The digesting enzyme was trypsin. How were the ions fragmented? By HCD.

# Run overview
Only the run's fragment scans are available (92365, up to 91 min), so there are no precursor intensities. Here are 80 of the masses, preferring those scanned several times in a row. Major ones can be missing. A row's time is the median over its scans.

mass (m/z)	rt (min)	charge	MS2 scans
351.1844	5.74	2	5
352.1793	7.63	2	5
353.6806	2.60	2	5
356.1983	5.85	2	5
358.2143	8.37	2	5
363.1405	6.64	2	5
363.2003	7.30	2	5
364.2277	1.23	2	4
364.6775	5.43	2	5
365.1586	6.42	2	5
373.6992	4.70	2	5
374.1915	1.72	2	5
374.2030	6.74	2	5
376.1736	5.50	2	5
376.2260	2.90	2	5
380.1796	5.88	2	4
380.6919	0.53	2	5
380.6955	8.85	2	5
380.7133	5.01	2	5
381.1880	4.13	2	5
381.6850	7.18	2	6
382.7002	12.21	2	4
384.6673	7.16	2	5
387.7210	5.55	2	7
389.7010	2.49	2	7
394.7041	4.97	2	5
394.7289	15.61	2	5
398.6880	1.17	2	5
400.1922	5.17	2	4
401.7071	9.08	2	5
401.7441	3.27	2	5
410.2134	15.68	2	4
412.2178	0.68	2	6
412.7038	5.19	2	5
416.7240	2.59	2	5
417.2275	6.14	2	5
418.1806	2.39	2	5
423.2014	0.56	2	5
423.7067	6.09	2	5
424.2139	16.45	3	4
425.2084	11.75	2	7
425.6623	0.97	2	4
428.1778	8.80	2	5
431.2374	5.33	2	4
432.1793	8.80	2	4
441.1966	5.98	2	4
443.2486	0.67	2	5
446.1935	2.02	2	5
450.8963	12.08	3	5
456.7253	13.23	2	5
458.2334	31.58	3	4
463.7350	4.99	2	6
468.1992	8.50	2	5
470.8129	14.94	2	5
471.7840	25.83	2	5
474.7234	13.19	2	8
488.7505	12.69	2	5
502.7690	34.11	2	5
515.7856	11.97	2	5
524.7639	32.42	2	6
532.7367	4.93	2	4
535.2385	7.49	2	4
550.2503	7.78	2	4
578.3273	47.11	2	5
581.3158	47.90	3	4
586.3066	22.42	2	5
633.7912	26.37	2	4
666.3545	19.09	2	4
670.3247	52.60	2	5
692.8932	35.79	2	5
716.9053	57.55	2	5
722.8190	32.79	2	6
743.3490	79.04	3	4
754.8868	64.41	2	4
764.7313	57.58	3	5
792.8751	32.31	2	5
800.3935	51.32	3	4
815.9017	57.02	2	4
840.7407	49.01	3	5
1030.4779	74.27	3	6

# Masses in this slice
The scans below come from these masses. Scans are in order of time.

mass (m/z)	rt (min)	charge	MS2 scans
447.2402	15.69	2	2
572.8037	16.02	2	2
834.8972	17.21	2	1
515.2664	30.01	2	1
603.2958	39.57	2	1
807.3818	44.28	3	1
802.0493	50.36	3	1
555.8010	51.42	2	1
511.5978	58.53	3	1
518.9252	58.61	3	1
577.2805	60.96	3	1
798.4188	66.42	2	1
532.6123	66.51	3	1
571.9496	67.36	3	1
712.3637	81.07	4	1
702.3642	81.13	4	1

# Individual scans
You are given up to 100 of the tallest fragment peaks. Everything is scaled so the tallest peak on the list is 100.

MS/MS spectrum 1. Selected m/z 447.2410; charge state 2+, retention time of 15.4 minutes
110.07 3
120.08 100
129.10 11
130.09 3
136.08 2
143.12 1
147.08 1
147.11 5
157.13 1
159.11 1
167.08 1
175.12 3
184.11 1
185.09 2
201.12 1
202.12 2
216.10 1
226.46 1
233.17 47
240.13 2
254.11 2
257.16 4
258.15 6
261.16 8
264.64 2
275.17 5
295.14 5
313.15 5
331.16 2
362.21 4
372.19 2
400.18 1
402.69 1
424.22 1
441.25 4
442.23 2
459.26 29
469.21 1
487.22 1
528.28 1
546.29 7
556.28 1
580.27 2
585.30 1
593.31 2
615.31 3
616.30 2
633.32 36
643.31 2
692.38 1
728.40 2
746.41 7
Marked peaks: 147.11 y1 +K, 275.17 y2 +Q, 362.21 y3 +S, 459.26 y4 +P, 546.29 y5 +S, 633.32 y6 +S, 746.41 y7 +L, 261.16 b2 +FL, 129.10 y1-H2O, 130.09 y1-NH3, 257.16 y2-H2O, 258.15 y2-NH3, 441.25 y4-H2O, 442.23 y4-NH3, 528.28 y5-H2O, 264.64 y5-H2O 2+, 615.31 y6-H2O, 728.40 y7-H2O, 233.17 a2, 167.08 internal SP-H2O, 185.09 internal SP, 201.12 internal LS, 216.10 internal SQ, 295.14 internal PSQ-H2O, 313.15 internal PSQ, 400.18 internal SPSQ, 120.08 F immonium
Top candidate: FLSSPSQK - almost certain

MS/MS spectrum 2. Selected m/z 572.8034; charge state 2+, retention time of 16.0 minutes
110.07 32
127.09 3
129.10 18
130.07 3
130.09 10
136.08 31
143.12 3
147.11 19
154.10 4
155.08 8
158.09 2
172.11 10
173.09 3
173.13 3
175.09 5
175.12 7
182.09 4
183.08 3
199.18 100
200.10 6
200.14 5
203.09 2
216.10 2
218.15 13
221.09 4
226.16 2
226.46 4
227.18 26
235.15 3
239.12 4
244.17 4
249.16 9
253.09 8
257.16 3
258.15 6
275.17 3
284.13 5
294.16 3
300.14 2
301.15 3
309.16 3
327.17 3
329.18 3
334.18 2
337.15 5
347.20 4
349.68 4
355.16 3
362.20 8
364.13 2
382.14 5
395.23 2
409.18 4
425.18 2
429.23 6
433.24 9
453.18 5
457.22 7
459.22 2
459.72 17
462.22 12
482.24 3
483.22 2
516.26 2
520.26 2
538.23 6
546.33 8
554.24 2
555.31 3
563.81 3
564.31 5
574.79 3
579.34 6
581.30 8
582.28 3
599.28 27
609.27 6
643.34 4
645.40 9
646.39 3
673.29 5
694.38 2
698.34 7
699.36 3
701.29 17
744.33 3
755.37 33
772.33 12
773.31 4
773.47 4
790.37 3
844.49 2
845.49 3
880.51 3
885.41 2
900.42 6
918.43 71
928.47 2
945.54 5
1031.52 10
Marked peaks: 147.11 y1 +K, 218.15 y2 +A, 347.20 y3 +E, 462.22 y4 +D, 599.28 y5 +H, 300.14 y5 2+, 698.34 y6 +V, 349.68 y6 2+, 755.37 y7 +G, 918.43 y8 +Y, 459.72 y8 2+, 1031.52 y9 +I, 516.26 y9 2+, 227.18 b2 +II, 546.33 b5 +YGV, 129.10 y1-H2O, 130.09 y1-NH3, 200.14 y2-H2O, 329.18 y3-H2O, 900.42 y8-H2O, 199.18 a2, 563.81 precursor-H2O 2+, 221.09 internal YG, 253.09 internal HD, 294.16 internal GVH, 334.18 internal IYG, 364.13 internal HDE-H2O, 382.14 internal HDE, 409.18 internal GVHD, 453.18 internal HDEA, 457.22 internal YGVH, 110.07 H immonium, 136.08 Y immonium
Top candidate: IIYGVHDEAK - almost certain

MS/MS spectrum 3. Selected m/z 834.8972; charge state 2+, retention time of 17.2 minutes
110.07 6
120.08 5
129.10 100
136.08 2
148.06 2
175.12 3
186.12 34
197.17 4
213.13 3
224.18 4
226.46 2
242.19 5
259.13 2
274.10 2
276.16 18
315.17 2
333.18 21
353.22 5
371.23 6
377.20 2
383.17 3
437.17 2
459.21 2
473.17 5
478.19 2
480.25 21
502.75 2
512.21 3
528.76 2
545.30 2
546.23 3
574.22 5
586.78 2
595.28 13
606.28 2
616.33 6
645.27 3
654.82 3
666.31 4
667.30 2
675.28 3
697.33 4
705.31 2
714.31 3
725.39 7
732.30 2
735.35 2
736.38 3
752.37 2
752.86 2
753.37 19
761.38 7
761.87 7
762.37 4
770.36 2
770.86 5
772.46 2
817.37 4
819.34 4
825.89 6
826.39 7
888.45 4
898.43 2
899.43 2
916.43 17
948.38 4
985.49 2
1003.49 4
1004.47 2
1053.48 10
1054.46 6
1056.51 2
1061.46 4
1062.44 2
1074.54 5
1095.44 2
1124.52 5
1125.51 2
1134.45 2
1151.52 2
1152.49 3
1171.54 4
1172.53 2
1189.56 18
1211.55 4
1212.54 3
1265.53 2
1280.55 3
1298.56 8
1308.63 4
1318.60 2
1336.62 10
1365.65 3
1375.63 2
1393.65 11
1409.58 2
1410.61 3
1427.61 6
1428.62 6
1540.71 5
Marked peaks: 148.06 y1 +E, 276.16 y2 +K, 333.18 y3 +G, 480.25 y4 +F, 595.28 y5 +D, 666.31 y6 +A, 1053.48 y9 +HYS, 1124.52 y10 +A, 1211.55 y11 +S, 606.28 y11 2+, 1298.56 y12 +S, 1427.61 y13 +E, 714.31 y13 2+, 1540.71 y14 +L, 770.86 y14 2+, 242.19 b2 +KL, 371.23 b3 +E, 545.30 b5 +SS, 616.33 b6 +A, 377.20 b7 2+ +H, 1003.49 b9 +YS, 1074.54 b10 +A, 1189.56 b11 +D, 1336.62 b12 +F, 1393.65 b13 +G, 697.33 b13 2+, 761.38 b14 2+ +K, 259.13 y2-NH3, 315.17 y3-H2O, 1280.55 y12-H2O, 1409.58 y13-H2O, 1410.61 y13-NH3, 705.31 y13-H2O 2+, 224.18 b2-H2O, 353.22 b3-H2O, 898.43 b8-H2O, 899.43 b8-NH3, 985.49 b9-H2O, 1056.51 b10-H2O, 528.76 b10-H2O 2+, 1171.54 b11-H2O, 1172.53 b11-NH3, 586.78 b11-NH3 2+, 1318.60 b12-H2O, 1375.63 b13-H2O, 752.37 b14-H2O 2+, 752.86 b14-NH3 2+, 1308.63 a12, 1365.65 a13, 825.89 precursor-H2O 2+, 826.39 precursor-NH3 2+, 186.12 internal GK, 274.10 internal SAD, 383.17 internal SSAH, 437.17 internal YSAD, 110.07 H immonium, 120.08 F immonium, 136.08 Y immonium, 1428.62 y13 iso1
Top candidate: KLESSAHYSADFGKE - almost certain

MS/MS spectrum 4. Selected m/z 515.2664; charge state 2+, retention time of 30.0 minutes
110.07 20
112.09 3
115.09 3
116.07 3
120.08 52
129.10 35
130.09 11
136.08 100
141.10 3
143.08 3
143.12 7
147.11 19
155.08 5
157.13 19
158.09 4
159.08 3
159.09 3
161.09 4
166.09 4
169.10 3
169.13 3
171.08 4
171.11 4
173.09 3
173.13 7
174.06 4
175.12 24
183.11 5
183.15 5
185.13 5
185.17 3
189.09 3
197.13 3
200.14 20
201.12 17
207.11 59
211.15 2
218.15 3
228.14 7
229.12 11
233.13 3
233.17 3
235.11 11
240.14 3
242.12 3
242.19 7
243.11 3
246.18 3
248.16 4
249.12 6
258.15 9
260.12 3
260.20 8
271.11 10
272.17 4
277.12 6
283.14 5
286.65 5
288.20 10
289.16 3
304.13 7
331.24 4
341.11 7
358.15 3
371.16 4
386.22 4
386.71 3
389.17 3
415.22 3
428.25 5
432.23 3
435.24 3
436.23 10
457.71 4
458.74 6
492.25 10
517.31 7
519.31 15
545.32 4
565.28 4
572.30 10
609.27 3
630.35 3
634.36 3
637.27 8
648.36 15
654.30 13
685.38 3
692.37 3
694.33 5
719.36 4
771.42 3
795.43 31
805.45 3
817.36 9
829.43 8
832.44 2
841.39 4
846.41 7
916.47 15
Marked peaks: 147.11 y1 +K, 260.20 y2 +L, 331.24 y3 +A, 519.31 y5 +ST, 648.36 y6 +E, 795.43 y7 +F, 235.11 b2 +AY, 129.10 y1-H2O, 130.09 y1-NH3, 242.19 y2-H2O, 630.35 y6-H2O, 207.11 a2, 242.12 internal STA-H2O, 260.12 internal STA, 120.08 F immonium, 136.08 Y immonium
Top candidate: AYFESTALK - highly likely

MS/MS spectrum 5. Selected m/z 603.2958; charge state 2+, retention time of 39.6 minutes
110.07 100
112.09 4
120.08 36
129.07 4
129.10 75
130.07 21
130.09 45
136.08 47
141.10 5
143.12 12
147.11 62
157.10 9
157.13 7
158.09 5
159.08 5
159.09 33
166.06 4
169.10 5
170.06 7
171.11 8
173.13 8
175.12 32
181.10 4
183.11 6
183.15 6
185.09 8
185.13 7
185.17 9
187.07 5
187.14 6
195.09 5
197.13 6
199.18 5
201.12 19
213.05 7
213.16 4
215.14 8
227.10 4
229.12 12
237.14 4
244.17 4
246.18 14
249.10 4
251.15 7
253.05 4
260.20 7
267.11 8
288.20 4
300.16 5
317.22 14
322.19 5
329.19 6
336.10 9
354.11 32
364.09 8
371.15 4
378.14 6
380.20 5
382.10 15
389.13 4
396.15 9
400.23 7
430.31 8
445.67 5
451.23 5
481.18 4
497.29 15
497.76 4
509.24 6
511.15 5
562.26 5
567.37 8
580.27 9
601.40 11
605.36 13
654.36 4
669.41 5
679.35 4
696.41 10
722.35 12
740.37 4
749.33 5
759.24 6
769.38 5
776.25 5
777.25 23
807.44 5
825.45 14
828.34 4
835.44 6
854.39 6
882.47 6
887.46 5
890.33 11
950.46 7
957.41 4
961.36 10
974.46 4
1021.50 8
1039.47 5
Marked peaks: 175.12 y1 +R, 722.35 y6, 835.44 y7 +I, 950.46 y8 +D, 1021.50 y9 +A, 185.09 b2 +SP, 371.15 b4 +AD, 158.09 y1-NH3, 157.10 a2, 112.09 R-NH3 immonium
Top candidate: SPADISMDITR - highly likely

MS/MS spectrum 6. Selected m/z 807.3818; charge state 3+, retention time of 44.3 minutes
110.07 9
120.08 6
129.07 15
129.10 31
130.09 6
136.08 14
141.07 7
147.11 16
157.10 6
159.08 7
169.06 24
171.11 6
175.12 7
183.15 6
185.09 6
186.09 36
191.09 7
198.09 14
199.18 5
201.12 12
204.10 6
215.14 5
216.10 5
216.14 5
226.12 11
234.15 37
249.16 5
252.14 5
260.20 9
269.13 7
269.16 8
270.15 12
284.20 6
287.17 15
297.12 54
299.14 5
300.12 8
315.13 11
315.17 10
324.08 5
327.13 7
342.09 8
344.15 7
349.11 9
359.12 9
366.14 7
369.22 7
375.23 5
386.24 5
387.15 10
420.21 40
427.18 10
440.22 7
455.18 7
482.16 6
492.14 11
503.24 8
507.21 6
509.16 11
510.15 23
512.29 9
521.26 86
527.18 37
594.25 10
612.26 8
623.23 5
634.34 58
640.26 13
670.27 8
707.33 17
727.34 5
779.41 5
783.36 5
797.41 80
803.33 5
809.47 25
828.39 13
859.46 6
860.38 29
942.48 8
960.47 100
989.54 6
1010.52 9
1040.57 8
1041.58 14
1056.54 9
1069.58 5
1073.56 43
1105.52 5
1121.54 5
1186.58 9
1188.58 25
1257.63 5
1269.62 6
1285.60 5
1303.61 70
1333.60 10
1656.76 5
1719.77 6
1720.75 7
Marked peaks: 147.11 y1 +K, 260.20 y2 +L, 375.23 y3 +D, 512.29 y4 +H, 1121.54 y9, 1333.60 y11 +PD, 1719.77 y15, 860.38 y15 2+, 159.08 b2 +GT, 216.10 b3 +G, 315.17 b4 +V, 129.10 y1-H2O, 130.09 y1-NH3, 1269.62 y11-CH4SO, 803.33 y14-NH3 2+, 828.39 y15-CH4SO 2+, 141.07 b2-H2O, 198.09 b3-H2O, 287.17 a4, 110.07 H immonium, 136.08 Y immonium
Top candidate: GTGVVTSVPSDSPDDYM[+15.9949]ALHDLK - highly likely

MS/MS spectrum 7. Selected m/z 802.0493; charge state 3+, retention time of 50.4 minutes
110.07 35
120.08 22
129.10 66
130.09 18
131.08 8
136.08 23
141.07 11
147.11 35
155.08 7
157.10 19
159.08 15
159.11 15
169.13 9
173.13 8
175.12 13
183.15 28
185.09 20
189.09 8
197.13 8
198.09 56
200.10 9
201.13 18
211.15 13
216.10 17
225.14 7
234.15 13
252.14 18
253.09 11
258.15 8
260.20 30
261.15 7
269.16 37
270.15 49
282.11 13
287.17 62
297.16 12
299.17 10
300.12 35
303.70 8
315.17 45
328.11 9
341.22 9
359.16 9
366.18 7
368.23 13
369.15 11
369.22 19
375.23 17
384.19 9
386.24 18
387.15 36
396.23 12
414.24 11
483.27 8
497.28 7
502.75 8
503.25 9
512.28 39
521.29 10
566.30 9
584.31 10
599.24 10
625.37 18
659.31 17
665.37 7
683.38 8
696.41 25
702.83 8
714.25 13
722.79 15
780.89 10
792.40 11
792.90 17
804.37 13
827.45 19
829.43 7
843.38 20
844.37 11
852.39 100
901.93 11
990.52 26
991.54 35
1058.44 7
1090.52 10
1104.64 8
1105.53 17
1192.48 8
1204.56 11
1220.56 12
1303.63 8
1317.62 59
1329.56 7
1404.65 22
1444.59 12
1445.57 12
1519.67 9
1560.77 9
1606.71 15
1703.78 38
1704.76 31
Against scan 6, the neutral mass is about 16.00 Da lighter. Shared peaks include scan 6's b2, b3, b4, y1, y2, y3 and y4. Moved by the same mass, divided by the ion's charge: scan 6's y9 to 1105.53, y11 to 1317.62, y15 to 1703.78, y15 2+ to 852.39.
Marked peaks: 147.11 y1 +K, 260.20 y2 +L, 375.23 y3 +D, 512.28 y4 +H, 625.37 y5 +L, 696.41 y6 +A, 827.45 y7 +M, 990.52 y8 +Y, 1105.53 y9 +D, 1220.56 y10 +D, 1317.62 y11 +P, 659.31 y11 2+, 1404.65 y12 +S, 702.83 y12 2+, 1519.67 y13 +D, 1606.71 y14 +S, 1703.78 y15 +P, 852.39 y15 2+, 901.93 y16 2+ +V, 159.08 b2 +GT, 216.10 b3 +G, 315.17 b4 +V, 414.24 b5 +V, 129.10 y1-H2O, 130.09 y1-NH3, 843.38 y15-H2O 2+, 141.07 b2-H2O, 198.09 b3-H2O, 297.16 b4-H2O, 396.23 b5-H2O, 497.28 b6-H2O, 584.31 b7-H2O, 683.38 b8-H2O, 131.08 a2, 287.17 a4, 386.24 a5, 157.10 internal GV, 169.13 internal VP-CO, 173.13 internal VT-CO, 185.09 internal PS, 189.09 internal TS, 197.13 internal VP, 201.13 internal VT, 253.09 internal HD, 258.15 internal TGV, 282.11 internal PSD-H2O, 300.12 internal PSD, 328.11 internal PDD, 366.18 internal LHD, 387.15 internal PSDS, 599.24 internal PSDSPD, 110.07 H immonium, 136.08 Y immonium
Top candidate: GTGVVTSVPSDSPDDYMALHDLK - almost certain

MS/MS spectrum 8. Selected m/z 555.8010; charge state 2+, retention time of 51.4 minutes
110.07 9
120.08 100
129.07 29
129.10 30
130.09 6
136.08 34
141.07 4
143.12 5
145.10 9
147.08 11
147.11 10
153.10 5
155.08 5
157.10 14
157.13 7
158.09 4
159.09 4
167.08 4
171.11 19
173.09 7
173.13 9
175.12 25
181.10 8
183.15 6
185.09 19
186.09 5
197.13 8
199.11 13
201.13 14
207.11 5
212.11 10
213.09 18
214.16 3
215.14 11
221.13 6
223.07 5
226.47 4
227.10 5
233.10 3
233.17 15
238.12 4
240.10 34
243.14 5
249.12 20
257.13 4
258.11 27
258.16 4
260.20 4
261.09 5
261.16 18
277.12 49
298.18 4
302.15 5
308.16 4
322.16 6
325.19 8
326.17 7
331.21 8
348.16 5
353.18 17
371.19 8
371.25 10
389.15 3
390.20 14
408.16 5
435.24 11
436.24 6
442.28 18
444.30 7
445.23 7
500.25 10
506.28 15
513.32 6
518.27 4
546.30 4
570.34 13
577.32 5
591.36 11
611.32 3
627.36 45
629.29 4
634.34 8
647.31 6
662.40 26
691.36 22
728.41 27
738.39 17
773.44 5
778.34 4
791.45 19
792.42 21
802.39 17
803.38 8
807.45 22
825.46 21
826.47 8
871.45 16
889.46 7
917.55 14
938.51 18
Marked peaks: 175.12 y1 +R, 331.21 y3 +GV, 444.30 y4 +I, 591.36 y5 +F, 662.40 y6 +A, 791.45 y7 +E, 938.51 y8 +F, 173.09 b2 +AT, 158.09 y1-NH3, 773.44 y7-H2O, 155.08 b2-H2O, 302.15 b3-H2O, 145.10 a2, 348.16 internal FEA, 120.08 F immonium
Top candidate: ATFEAFIGVR - almost certain

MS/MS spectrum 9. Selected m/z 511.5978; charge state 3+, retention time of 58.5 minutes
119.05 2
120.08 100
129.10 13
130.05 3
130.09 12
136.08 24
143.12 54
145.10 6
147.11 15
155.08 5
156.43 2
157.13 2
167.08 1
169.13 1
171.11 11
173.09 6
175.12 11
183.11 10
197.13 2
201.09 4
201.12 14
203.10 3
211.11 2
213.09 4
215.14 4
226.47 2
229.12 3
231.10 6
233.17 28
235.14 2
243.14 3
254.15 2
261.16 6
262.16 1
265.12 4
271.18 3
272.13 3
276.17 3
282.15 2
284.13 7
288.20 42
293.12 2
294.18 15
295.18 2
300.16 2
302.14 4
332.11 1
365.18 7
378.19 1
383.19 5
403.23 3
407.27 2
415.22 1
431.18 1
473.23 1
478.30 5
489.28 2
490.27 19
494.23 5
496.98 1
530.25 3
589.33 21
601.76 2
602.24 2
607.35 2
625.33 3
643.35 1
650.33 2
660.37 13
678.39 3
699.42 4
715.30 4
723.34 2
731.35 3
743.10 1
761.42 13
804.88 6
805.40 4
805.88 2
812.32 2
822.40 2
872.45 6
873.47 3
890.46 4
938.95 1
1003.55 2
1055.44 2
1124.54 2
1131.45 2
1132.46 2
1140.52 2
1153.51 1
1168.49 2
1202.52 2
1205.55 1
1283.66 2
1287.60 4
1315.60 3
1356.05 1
Marked peaks: 175.12 y1 +R, 288.20 y2 +L, 403.23 y3 +D, 490.27 y4 +S, 589.33 y5 +V, 660.37 y6 +A, 761.42 y7 +T, 890.46 y8 +E, 1003.55 y9 +I, 229.12 b2 +EV, 300.16 b3 +A, 530.25 b5 +TE, 271.18 y2-NH3, 473.23 y4-NH3, 643.35 y6-NH3, 872.45 y8-H2O, 211.11 b2-H2O, 282.15 b3-H2O, 383.19 b4-H2O, 625.33 b6-H2O, 201.12 a2, 284.13 internal ATE-H2O, 302.14 internal ATE, 415.22 internal ATEI
Top candidate: EVATEIETAVSDLR - almost certain

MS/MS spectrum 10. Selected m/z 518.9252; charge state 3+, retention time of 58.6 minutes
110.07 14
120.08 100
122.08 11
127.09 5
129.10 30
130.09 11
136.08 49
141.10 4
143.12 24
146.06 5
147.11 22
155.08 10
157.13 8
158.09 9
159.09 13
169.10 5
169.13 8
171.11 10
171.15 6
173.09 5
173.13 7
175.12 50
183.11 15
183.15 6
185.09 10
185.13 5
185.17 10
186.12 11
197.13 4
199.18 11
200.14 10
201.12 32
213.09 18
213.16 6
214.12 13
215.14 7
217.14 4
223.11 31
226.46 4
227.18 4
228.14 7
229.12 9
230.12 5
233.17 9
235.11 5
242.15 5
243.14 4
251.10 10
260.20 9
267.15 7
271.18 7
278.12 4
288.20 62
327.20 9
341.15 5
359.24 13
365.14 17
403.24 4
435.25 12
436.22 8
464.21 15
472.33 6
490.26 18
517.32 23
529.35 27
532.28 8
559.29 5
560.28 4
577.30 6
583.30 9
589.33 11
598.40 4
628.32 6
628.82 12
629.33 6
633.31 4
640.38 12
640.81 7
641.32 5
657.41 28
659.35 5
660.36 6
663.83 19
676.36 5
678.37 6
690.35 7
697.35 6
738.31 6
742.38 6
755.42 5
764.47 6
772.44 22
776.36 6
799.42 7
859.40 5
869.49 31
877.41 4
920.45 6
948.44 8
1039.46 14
Against scan 9, this peptide measures about 21.98 Da heavier. Shared peaks include that scan's b2, y1, y2, y3, y4 and y5.
Marked peaks: 175.12 y1 +R, 288.20 y2 +L, 403.24 y3 +D, 490.26 y4 +S, 589.33 y5 +V, 663.83 y12 2+, 229.12 b2 +EV, 158.09 y1-NH3, 271.18 y2-NH3, 776.36 b7-H2O, 948.44 b9-H2O, 201.12 a2
Top candidate: EVATEIETAVSDLR and a sodium ion in place of a proton (+21.982 Da), position not fixed by the fragments - highly likely

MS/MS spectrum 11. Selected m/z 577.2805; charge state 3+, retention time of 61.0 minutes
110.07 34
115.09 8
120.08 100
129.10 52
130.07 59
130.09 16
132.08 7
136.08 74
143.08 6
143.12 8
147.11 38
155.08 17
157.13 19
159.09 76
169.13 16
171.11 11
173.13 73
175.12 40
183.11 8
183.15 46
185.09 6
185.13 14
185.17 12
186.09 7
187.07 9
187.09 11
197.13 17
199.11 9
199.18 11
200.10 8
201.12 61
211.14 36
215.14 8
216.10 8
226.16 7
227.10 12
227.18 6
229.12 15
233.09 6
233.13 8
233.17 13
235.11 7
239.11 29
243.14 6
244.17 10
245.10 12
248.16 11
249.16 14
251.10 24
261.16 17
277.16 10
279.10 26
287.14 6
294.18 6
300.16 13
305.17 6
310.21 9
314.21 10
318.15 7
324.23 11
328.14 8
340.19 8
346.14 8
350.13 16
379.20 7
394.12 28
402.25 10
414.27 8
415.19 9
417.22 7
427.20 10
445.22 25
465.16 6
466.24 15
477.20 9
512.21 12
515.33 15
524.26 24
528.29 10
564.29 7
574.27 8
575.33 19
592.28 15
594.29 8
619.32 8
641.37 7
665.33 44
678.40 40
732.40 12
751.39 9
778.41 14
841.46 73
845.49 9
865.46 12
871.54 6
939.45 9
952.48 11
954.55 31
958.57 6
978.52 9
Marked peaks: 147.11 y1 +K, 248.16 y2 +T, 379.20 y3 +M, 466.24 y4 +S, 594.29 y5 +Q, 665.33 y6 +A, 778.41 y7 +I, 865.46 y8 +S, 952.48 y9 +S, 245.10 b2 +PM[+15.9949], 346.14 b3 +T, 445.22 b4 +V, 592.28 b5 +F, 129.10 y1-H2O, 130.09 y1-NH3, 328.14 b3-H2O, 427.20 b4-H2O, 574.27 b5-H2O, 318.15 a3, 417.22 a4, 564.29 a5, 287.14 internal AQS, 120.08 F immonium, 159.09 W immonium
Top candidate: PM[+15.9949]TVFWSSIAQSMTK - highly likely; else P[+15.9949]MTVFWSSIAQSMTK - less likely

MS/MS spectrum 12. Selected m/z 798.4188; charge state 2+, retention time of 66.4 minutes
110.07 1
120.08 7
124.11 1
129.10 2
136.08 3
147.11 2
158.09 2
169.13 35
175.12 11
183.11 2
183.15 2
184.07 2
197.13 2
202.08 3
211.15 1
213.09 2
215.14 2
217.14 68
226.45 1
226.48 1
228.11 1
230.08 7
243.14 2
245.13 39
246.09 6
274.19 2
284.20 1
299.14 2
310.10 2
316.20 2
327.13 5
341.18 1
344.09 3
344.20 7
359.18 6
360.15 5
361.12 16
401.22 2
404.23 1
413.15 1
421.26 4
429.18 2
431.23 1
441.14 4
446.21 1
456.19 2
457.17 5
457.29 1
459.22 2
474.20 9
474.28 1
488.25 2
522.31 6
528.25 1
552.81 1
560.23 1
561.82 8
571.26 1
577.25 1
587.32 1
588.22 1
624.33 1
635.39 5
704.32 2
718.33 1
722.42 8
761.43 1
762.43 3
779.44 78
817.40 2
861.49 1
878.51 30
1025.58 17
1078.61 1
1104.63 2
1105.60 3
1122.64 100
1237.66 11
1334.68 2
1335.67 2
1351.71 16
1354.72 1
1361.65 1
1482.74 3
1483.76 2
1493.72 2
Marked peaks: 175.12 y1 +R, 274.19 y2 +V, 421.26 y3 +F, 522.31 y4 +T, 635.39 y5 +L, 722.42 y6 +S, 779.44 y7 +G, 878.51 y8 +V, 1025.58 y9 +F, 1122.64 y10 +P, 561.82 y10 2+, 1237.66 y11 +D, 1351.71 y12 +N, 1482.74 y13 +M, 245.13 b2 +IM, 359.18 b3 +N, 474.20 b4 +D, 571.26 b5 +P, 718.33 b6 +F, 817.40 b7 +V, 158.09 y1-NH3, 404.23 y3-NH3, 761.43 y7-H2O, 861.49 y8-NH3, 1104.63 y10-H2O, 1105.60 y10-NH3, 552.81 y10-H2O 2+, 1334.68 y12-NH3, 456.19 b4-H2O, 457.17 b4-NH3, 217.14 a2, 446.21 a4, 197.13 internal LT-H2O, 202.08 internal ND-CO, 213.09 internal DP, 215.14 internal LT, 230.08 internal ND, 246.09 internal MN, 327.13 internal NDP, 344.20 internal PFV, 360.15 internal DPF, 361.12 internal MND, 401.22 internal PFVG, 459.22 internal DPFV, 488.25 internal PFVGS, 120.08 F immonium
Top candidate: IMNDPFVGSLTFVR - almost certain

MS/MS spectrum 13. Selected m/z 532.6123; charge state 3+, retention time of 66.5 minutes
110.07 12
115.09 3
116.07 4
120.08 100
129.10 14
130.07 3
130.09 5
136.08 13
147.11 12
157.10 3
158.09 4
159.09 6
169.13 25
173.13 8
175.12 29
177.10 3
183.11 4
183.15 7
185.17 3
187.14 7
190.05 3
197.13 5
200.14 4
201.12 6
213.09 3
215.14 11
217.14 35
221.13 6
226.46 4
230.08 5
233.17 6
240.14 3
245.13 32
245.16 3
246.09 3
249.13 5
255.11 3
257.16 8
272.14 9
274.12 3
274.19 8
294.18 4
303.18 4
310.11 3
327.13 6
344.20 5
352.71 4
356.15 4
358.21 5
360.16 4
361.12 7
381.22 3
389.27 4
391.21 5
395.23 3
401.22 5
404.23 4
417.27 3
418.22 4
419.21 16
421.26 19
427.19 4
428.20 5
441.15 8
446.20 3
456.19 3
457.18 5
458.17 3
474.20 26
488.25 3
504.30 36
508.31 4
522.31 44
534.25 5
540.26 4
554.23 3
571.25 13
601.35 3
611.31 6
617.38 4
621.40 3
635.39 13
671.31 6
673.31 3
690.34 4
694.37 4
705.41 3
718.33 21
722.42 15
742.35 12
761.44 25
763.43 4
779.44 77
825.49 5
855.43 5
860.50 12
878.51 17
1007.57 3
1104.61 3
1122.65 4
The same neutral mass as scan 12, in a different charge state and at about the same time. Shared peaks include that scan's y2, y3, y4, y5, y6, y7, y8 and y10.
Marked peaks: 175.12 y1 +R, 274.19 y2 +V, 421.26 y3 +F, 522.31 y4 +T, 635.39 y5 +L, 722.42 y6 +S, 779.44 y7 +G, 878.51 y8 +V, 1122.65 y10 +PF, 245.13 b2 +IM, 474.20 b4 +ND, 571.25 b5 +P, 718.33 b6 +F, 158.09 y1-NH3, 257.16 y2-NH3, 404.23 y3-NH3, 504.30 y4-H2O, 617.38 y5-H2O, 352.71 y6-H2O 2+, 761.44 y7-H2O, 381.22 y7-H2O 2+, 860.50 y8-H2O, 1007.57 y9-H2O, 456.19 b4-H2O, 457.18 b4-NH3, 554.23 b5-NH3, 217.14 a2, 690.34 a6, 129.10 internal VG-CO, 157.10 internal VG, 173.13 internal SL-CO, 183.11 internal SL-H2O, 187.14 internal LT-CO, 197.13 internal LT-H2O, 201.12 internal SL, 213.09 internal DP, 215.14 internal LT, 221.13 internal TF-CO, 230.08 internal ND, 246.09 internal MN, 249.13 internal TF, 327.13 internal NDP, 344.20 internal PFV, 360.16 internal DPF, 361.12 internal MND, 458.17 internal MNDP, 488.25 internal PFVGS, 120.08 F immonium
Top candidate: IMNDPFVGSLTFVR - almost certain

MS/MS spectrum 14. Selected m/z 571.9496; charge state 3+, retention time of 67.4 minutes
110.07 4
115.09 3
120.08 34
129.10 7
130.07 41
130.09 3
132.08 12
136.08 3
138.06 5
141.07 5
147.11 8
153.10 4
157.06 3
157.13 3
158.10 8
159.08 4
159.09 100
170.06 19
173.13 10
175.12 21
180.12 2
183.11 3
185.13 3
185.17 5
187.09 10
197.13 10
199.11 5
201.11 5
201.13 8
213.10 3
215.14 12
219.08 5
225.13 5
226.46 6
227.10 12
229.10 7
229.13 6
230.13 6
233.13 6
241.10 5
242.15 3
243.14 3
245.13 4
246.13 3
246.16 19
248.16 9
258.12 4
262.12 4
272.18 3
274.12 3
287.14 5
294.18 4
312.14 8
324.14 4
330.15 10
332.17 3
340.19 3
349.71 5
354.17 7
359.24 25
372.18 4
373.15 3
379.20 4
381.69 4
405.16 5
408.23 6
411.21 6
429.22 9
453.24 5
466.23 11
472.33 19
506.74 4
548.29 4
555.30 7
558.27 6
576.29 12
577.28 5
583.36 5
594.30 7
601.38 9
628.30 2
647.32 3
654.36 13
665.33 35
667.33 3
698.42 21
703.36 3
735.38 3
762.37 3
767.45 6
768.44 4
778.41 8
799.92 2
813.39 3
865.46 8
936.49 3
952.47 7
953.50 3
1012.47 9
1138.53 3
Against scan 11, the neutral mass is about 15.99 Da lighter. Shared peaks include scan 11's y2, y3, y4, y5, y6, y7, y8 and y9. Moved by the same mass: that scan's b2 to 229.10, b3 to 330.15, b4 to 429.22, b5 to 576.29.
Marked peaks: 147.11 y1 +K, 248.16 y2 +T, 379.20 y3 +M, 466.23 y4 +S, 594.30 y5 +Q, 665.33 y6 +A, 778.41 y7 +I, 865.46 y8 +S, 952.47 y9 +S, 229.10 b2 +PM, 330.15 b3 +T, 429.22 b4 +V, 576.29 b5 +F, 762.37 b6 +W, 129.10 y1-H2O, 130.09 y1-NH3, 647.32 y6-H2O, 312.14 b3-H2O, 411.21 b4-H2O, 558.27 b5-H2O, 201.11 a2, 548.29 a5, 287.14 internal AQS, 332.17 internal MTV, 120.08 F immonium, 159.09 W immonium
Top candidate: PMTVFWSSIAQSMTK - almost certain

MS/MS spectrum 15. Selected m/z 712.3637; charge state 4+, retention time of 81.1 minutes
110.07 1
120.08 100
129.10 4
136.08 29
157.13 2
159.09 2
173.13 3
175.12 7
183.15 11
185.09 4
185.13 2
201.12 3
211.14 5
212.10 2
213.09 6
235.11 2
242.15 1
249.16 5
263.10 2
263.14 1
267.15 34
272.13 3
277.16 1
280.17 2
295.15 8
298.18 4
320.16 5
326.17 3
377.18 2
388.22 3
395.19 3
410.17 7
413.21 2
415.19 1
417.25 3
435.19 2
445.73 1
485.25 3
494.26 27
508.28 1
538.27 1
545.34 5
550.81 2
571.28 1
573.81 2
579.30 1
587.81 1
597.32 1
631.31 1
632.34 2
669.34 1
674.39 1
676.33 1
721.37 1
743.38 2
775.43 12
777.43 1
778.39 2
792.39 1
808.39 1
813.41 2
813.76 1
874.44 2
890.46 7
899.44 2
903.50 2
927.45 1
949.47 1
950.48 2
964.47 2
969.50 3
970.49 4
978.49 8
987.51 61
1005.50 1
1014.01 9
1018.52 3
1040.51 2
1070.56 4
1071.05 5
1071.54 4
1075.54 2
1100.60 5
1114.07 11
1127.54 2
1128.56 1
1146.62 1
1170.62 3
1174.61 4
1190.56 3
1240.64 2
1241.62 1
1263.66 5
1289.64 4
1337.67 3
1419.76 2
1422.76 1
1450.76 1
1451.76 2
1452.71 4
Marked peaks: 175.12 y1 +R, 417.25 y3 +LE, 545.34 y4 +K, 674.39 y5 +E, 775.43 y6 +T, 388.22 y6 2+, 890.46 y7 +D, 445.73 y7 2+, 987.51 y8 +P, 494.26 y8 2+, 1100.60 y9 +I, 550.81 y9 2+, 1263.66 y10 +Y, 632.34 y10 2+, 1419.76 y12 +GV, 978.49 y17 2+, 1014.01 y18 2+ +A, 1070.56 y19 2+ +L, 1114.07 y20 2+ +S, 1170.62 y21 2+ +L, 295.15 b2 +FF, 410.17 b3 +D, 969.50 y8-H2O, 970.49 y8-NH3, 485.25 y8-H2O 2+, 1005.50 y18-NH3 2+, 267.15 a2, 157.13 internal LA-CO, 173.13 internal LS-CO, 183.15 internal PL-CO, 185.09 internal DP-CO, 185.13 internal LA, 201.12 internal LS, 211.14 internal PL, 213.09 internal DP, 235.11 internal FD-CO, 242.15 internal LQ, 249.16 internal YI-CO, 263.10 internal FD, 263.14 internal VY, 277.16 internal YI, 280.17 internal PLS-H2O, 298.18 internal PLS, 320.16 internal GVY, 326.17 internal DPL, 413.21 internal DPLS, 120.08 F immonium, 136.08 Y immonium
Top candidate: FFDPLSLAGTLQDGVYIPDTEKLER + a sodium ion in place of a proton (+21.982 Da) (site open) - highly likely

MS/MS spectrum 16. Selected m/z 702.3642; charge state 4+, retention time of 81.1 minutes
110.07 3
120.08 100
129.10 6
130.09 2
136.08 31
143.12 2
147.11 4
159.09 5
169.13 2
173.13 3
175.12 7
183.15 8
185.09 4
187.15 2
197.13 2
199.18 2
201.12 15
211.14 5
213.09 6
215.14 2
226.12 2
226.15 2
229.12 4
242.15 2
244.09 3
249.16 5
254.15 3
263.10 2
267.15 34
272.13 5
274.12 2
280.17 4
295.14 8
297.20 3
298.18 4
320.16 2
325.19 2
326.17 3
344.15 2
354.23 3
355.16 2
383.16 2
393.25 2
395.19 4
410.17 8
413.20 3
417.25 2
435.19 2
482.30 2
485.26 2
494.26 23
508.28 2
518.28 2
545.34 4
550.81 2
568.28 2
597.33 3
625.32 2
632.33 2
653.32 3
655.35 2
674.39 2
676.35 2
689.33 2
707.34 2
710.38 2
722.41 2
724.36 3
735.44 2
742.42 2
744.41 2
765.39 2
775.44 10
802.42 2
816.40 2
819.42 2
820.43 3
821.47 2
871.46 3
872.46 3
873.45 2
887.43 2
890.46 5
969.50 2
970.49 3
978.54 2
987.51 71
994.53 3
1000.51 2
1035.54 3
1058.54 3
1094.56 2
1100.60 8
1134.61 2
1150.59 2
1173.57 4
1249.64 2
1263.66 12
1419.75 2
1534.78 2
Relative to scan 15, the neutral mass is about 40.00 Da lighter. Shared peaks include that scan's y7, y8, y8 2+, y9, y9 2+, y10, y10 2+ and y12.
Marked peaks: 175.12 y1 +R, 417.25 y3 +LE, 545.34 y4 +K, 674.39 y5 +E, 775.44 y6 +T, 890.46 y7 +D, 987.51 y8 +P, 494.26 y8 2+, 1100.60 y9 +I, 550.81 y9 2+, 1263.66 y10 +Y, 632.33 y10 2+, 1419.75 y12 +GV, 710.38 y12 2+, 1534.78 y13 +D, 295.14 b2 +FF, 410.17 b3 +D, 707.34 b6 +PLS, 820.43 b7 +L, 872.46 y7-H2O, 969.50 y8-H2O, 970.49 y8-NH3, 485.26 y8-H2O 2+, 689.33 b6-H2O, 802.42 b7-H2O, 873.45 b8-H2O, 267.15 a2, 169.13 internal T[-18.0106]L-CO, 173.13 internal LS-CO, 183.15 internal PL-CO, 185.09 internal DP-CO, 197.13 internal T[-18.0106]L, 201.12 internal LS, 211.14 internal PL, 213.09 internal DP, 242.15 internal LQ, 244.09 internal QD, 254.15 internal GT[-18.0106]L, 263.10 internal FD, 272.13 internal DGV, 280.17 internal PLS-H2O, 298.18 internal PLS, 320.16 internal GVY, 325.19 internal T[-18.0106]LQ, 326.17 internal DPL, 413.20 internal DPLS, 435.19 internal DGVY, 482.30 internal PLSLA, 120.08 F immonium, 136.08 Y immonium
Top candidate: FFDPLSLAGT[-18.0106]LQDGVYIPDTEKLER - more likely than not; else FFDPLSLAGTLQD[-18.0106]GVYIPDTEKLER - less likely

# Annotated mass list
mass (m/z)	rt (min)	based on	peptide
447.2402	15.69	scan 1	FLSSPSQK
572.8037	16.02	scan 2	IIYGVHDEAK
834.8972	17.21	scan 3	KLESSAHYSADFGKE
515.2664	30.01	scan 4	AYFESTALK
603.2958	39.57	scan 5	SPADISMDITR
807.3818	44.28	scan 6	GTGVVTSVPSDSPDDYM[+15.9949]ALHDLK
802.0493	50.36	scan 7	GTGVVTSVPSDSPDDYMALHDLK
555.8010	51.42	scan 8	ATFEAFIGVR
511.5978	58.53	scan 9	EVATEIETAVSDLR
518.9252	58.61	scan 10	EVATEIETAVSDLR with a sodium ion in place of a proton (+21.982 Da); the site is not settled
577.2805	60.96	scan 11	PM[+15.9949]TVFWSSIAQSMTK (site uncertain)
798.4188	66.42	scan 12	IMNDPFVGSLTFVR
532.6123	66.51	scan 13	IMNDPFVGSLTFVR
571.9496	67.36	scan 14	PMTVFWSSIAQSMTK
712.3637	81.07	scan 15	FFDPLSLAGTLQDGVYIPDTEKLER + a sodium ion in place of a proton (+21.982 Da) (site open)
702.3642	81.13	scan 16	FFDPLSLAGT[-18.0106]LQDGVYIPDTEKLER (uncertain)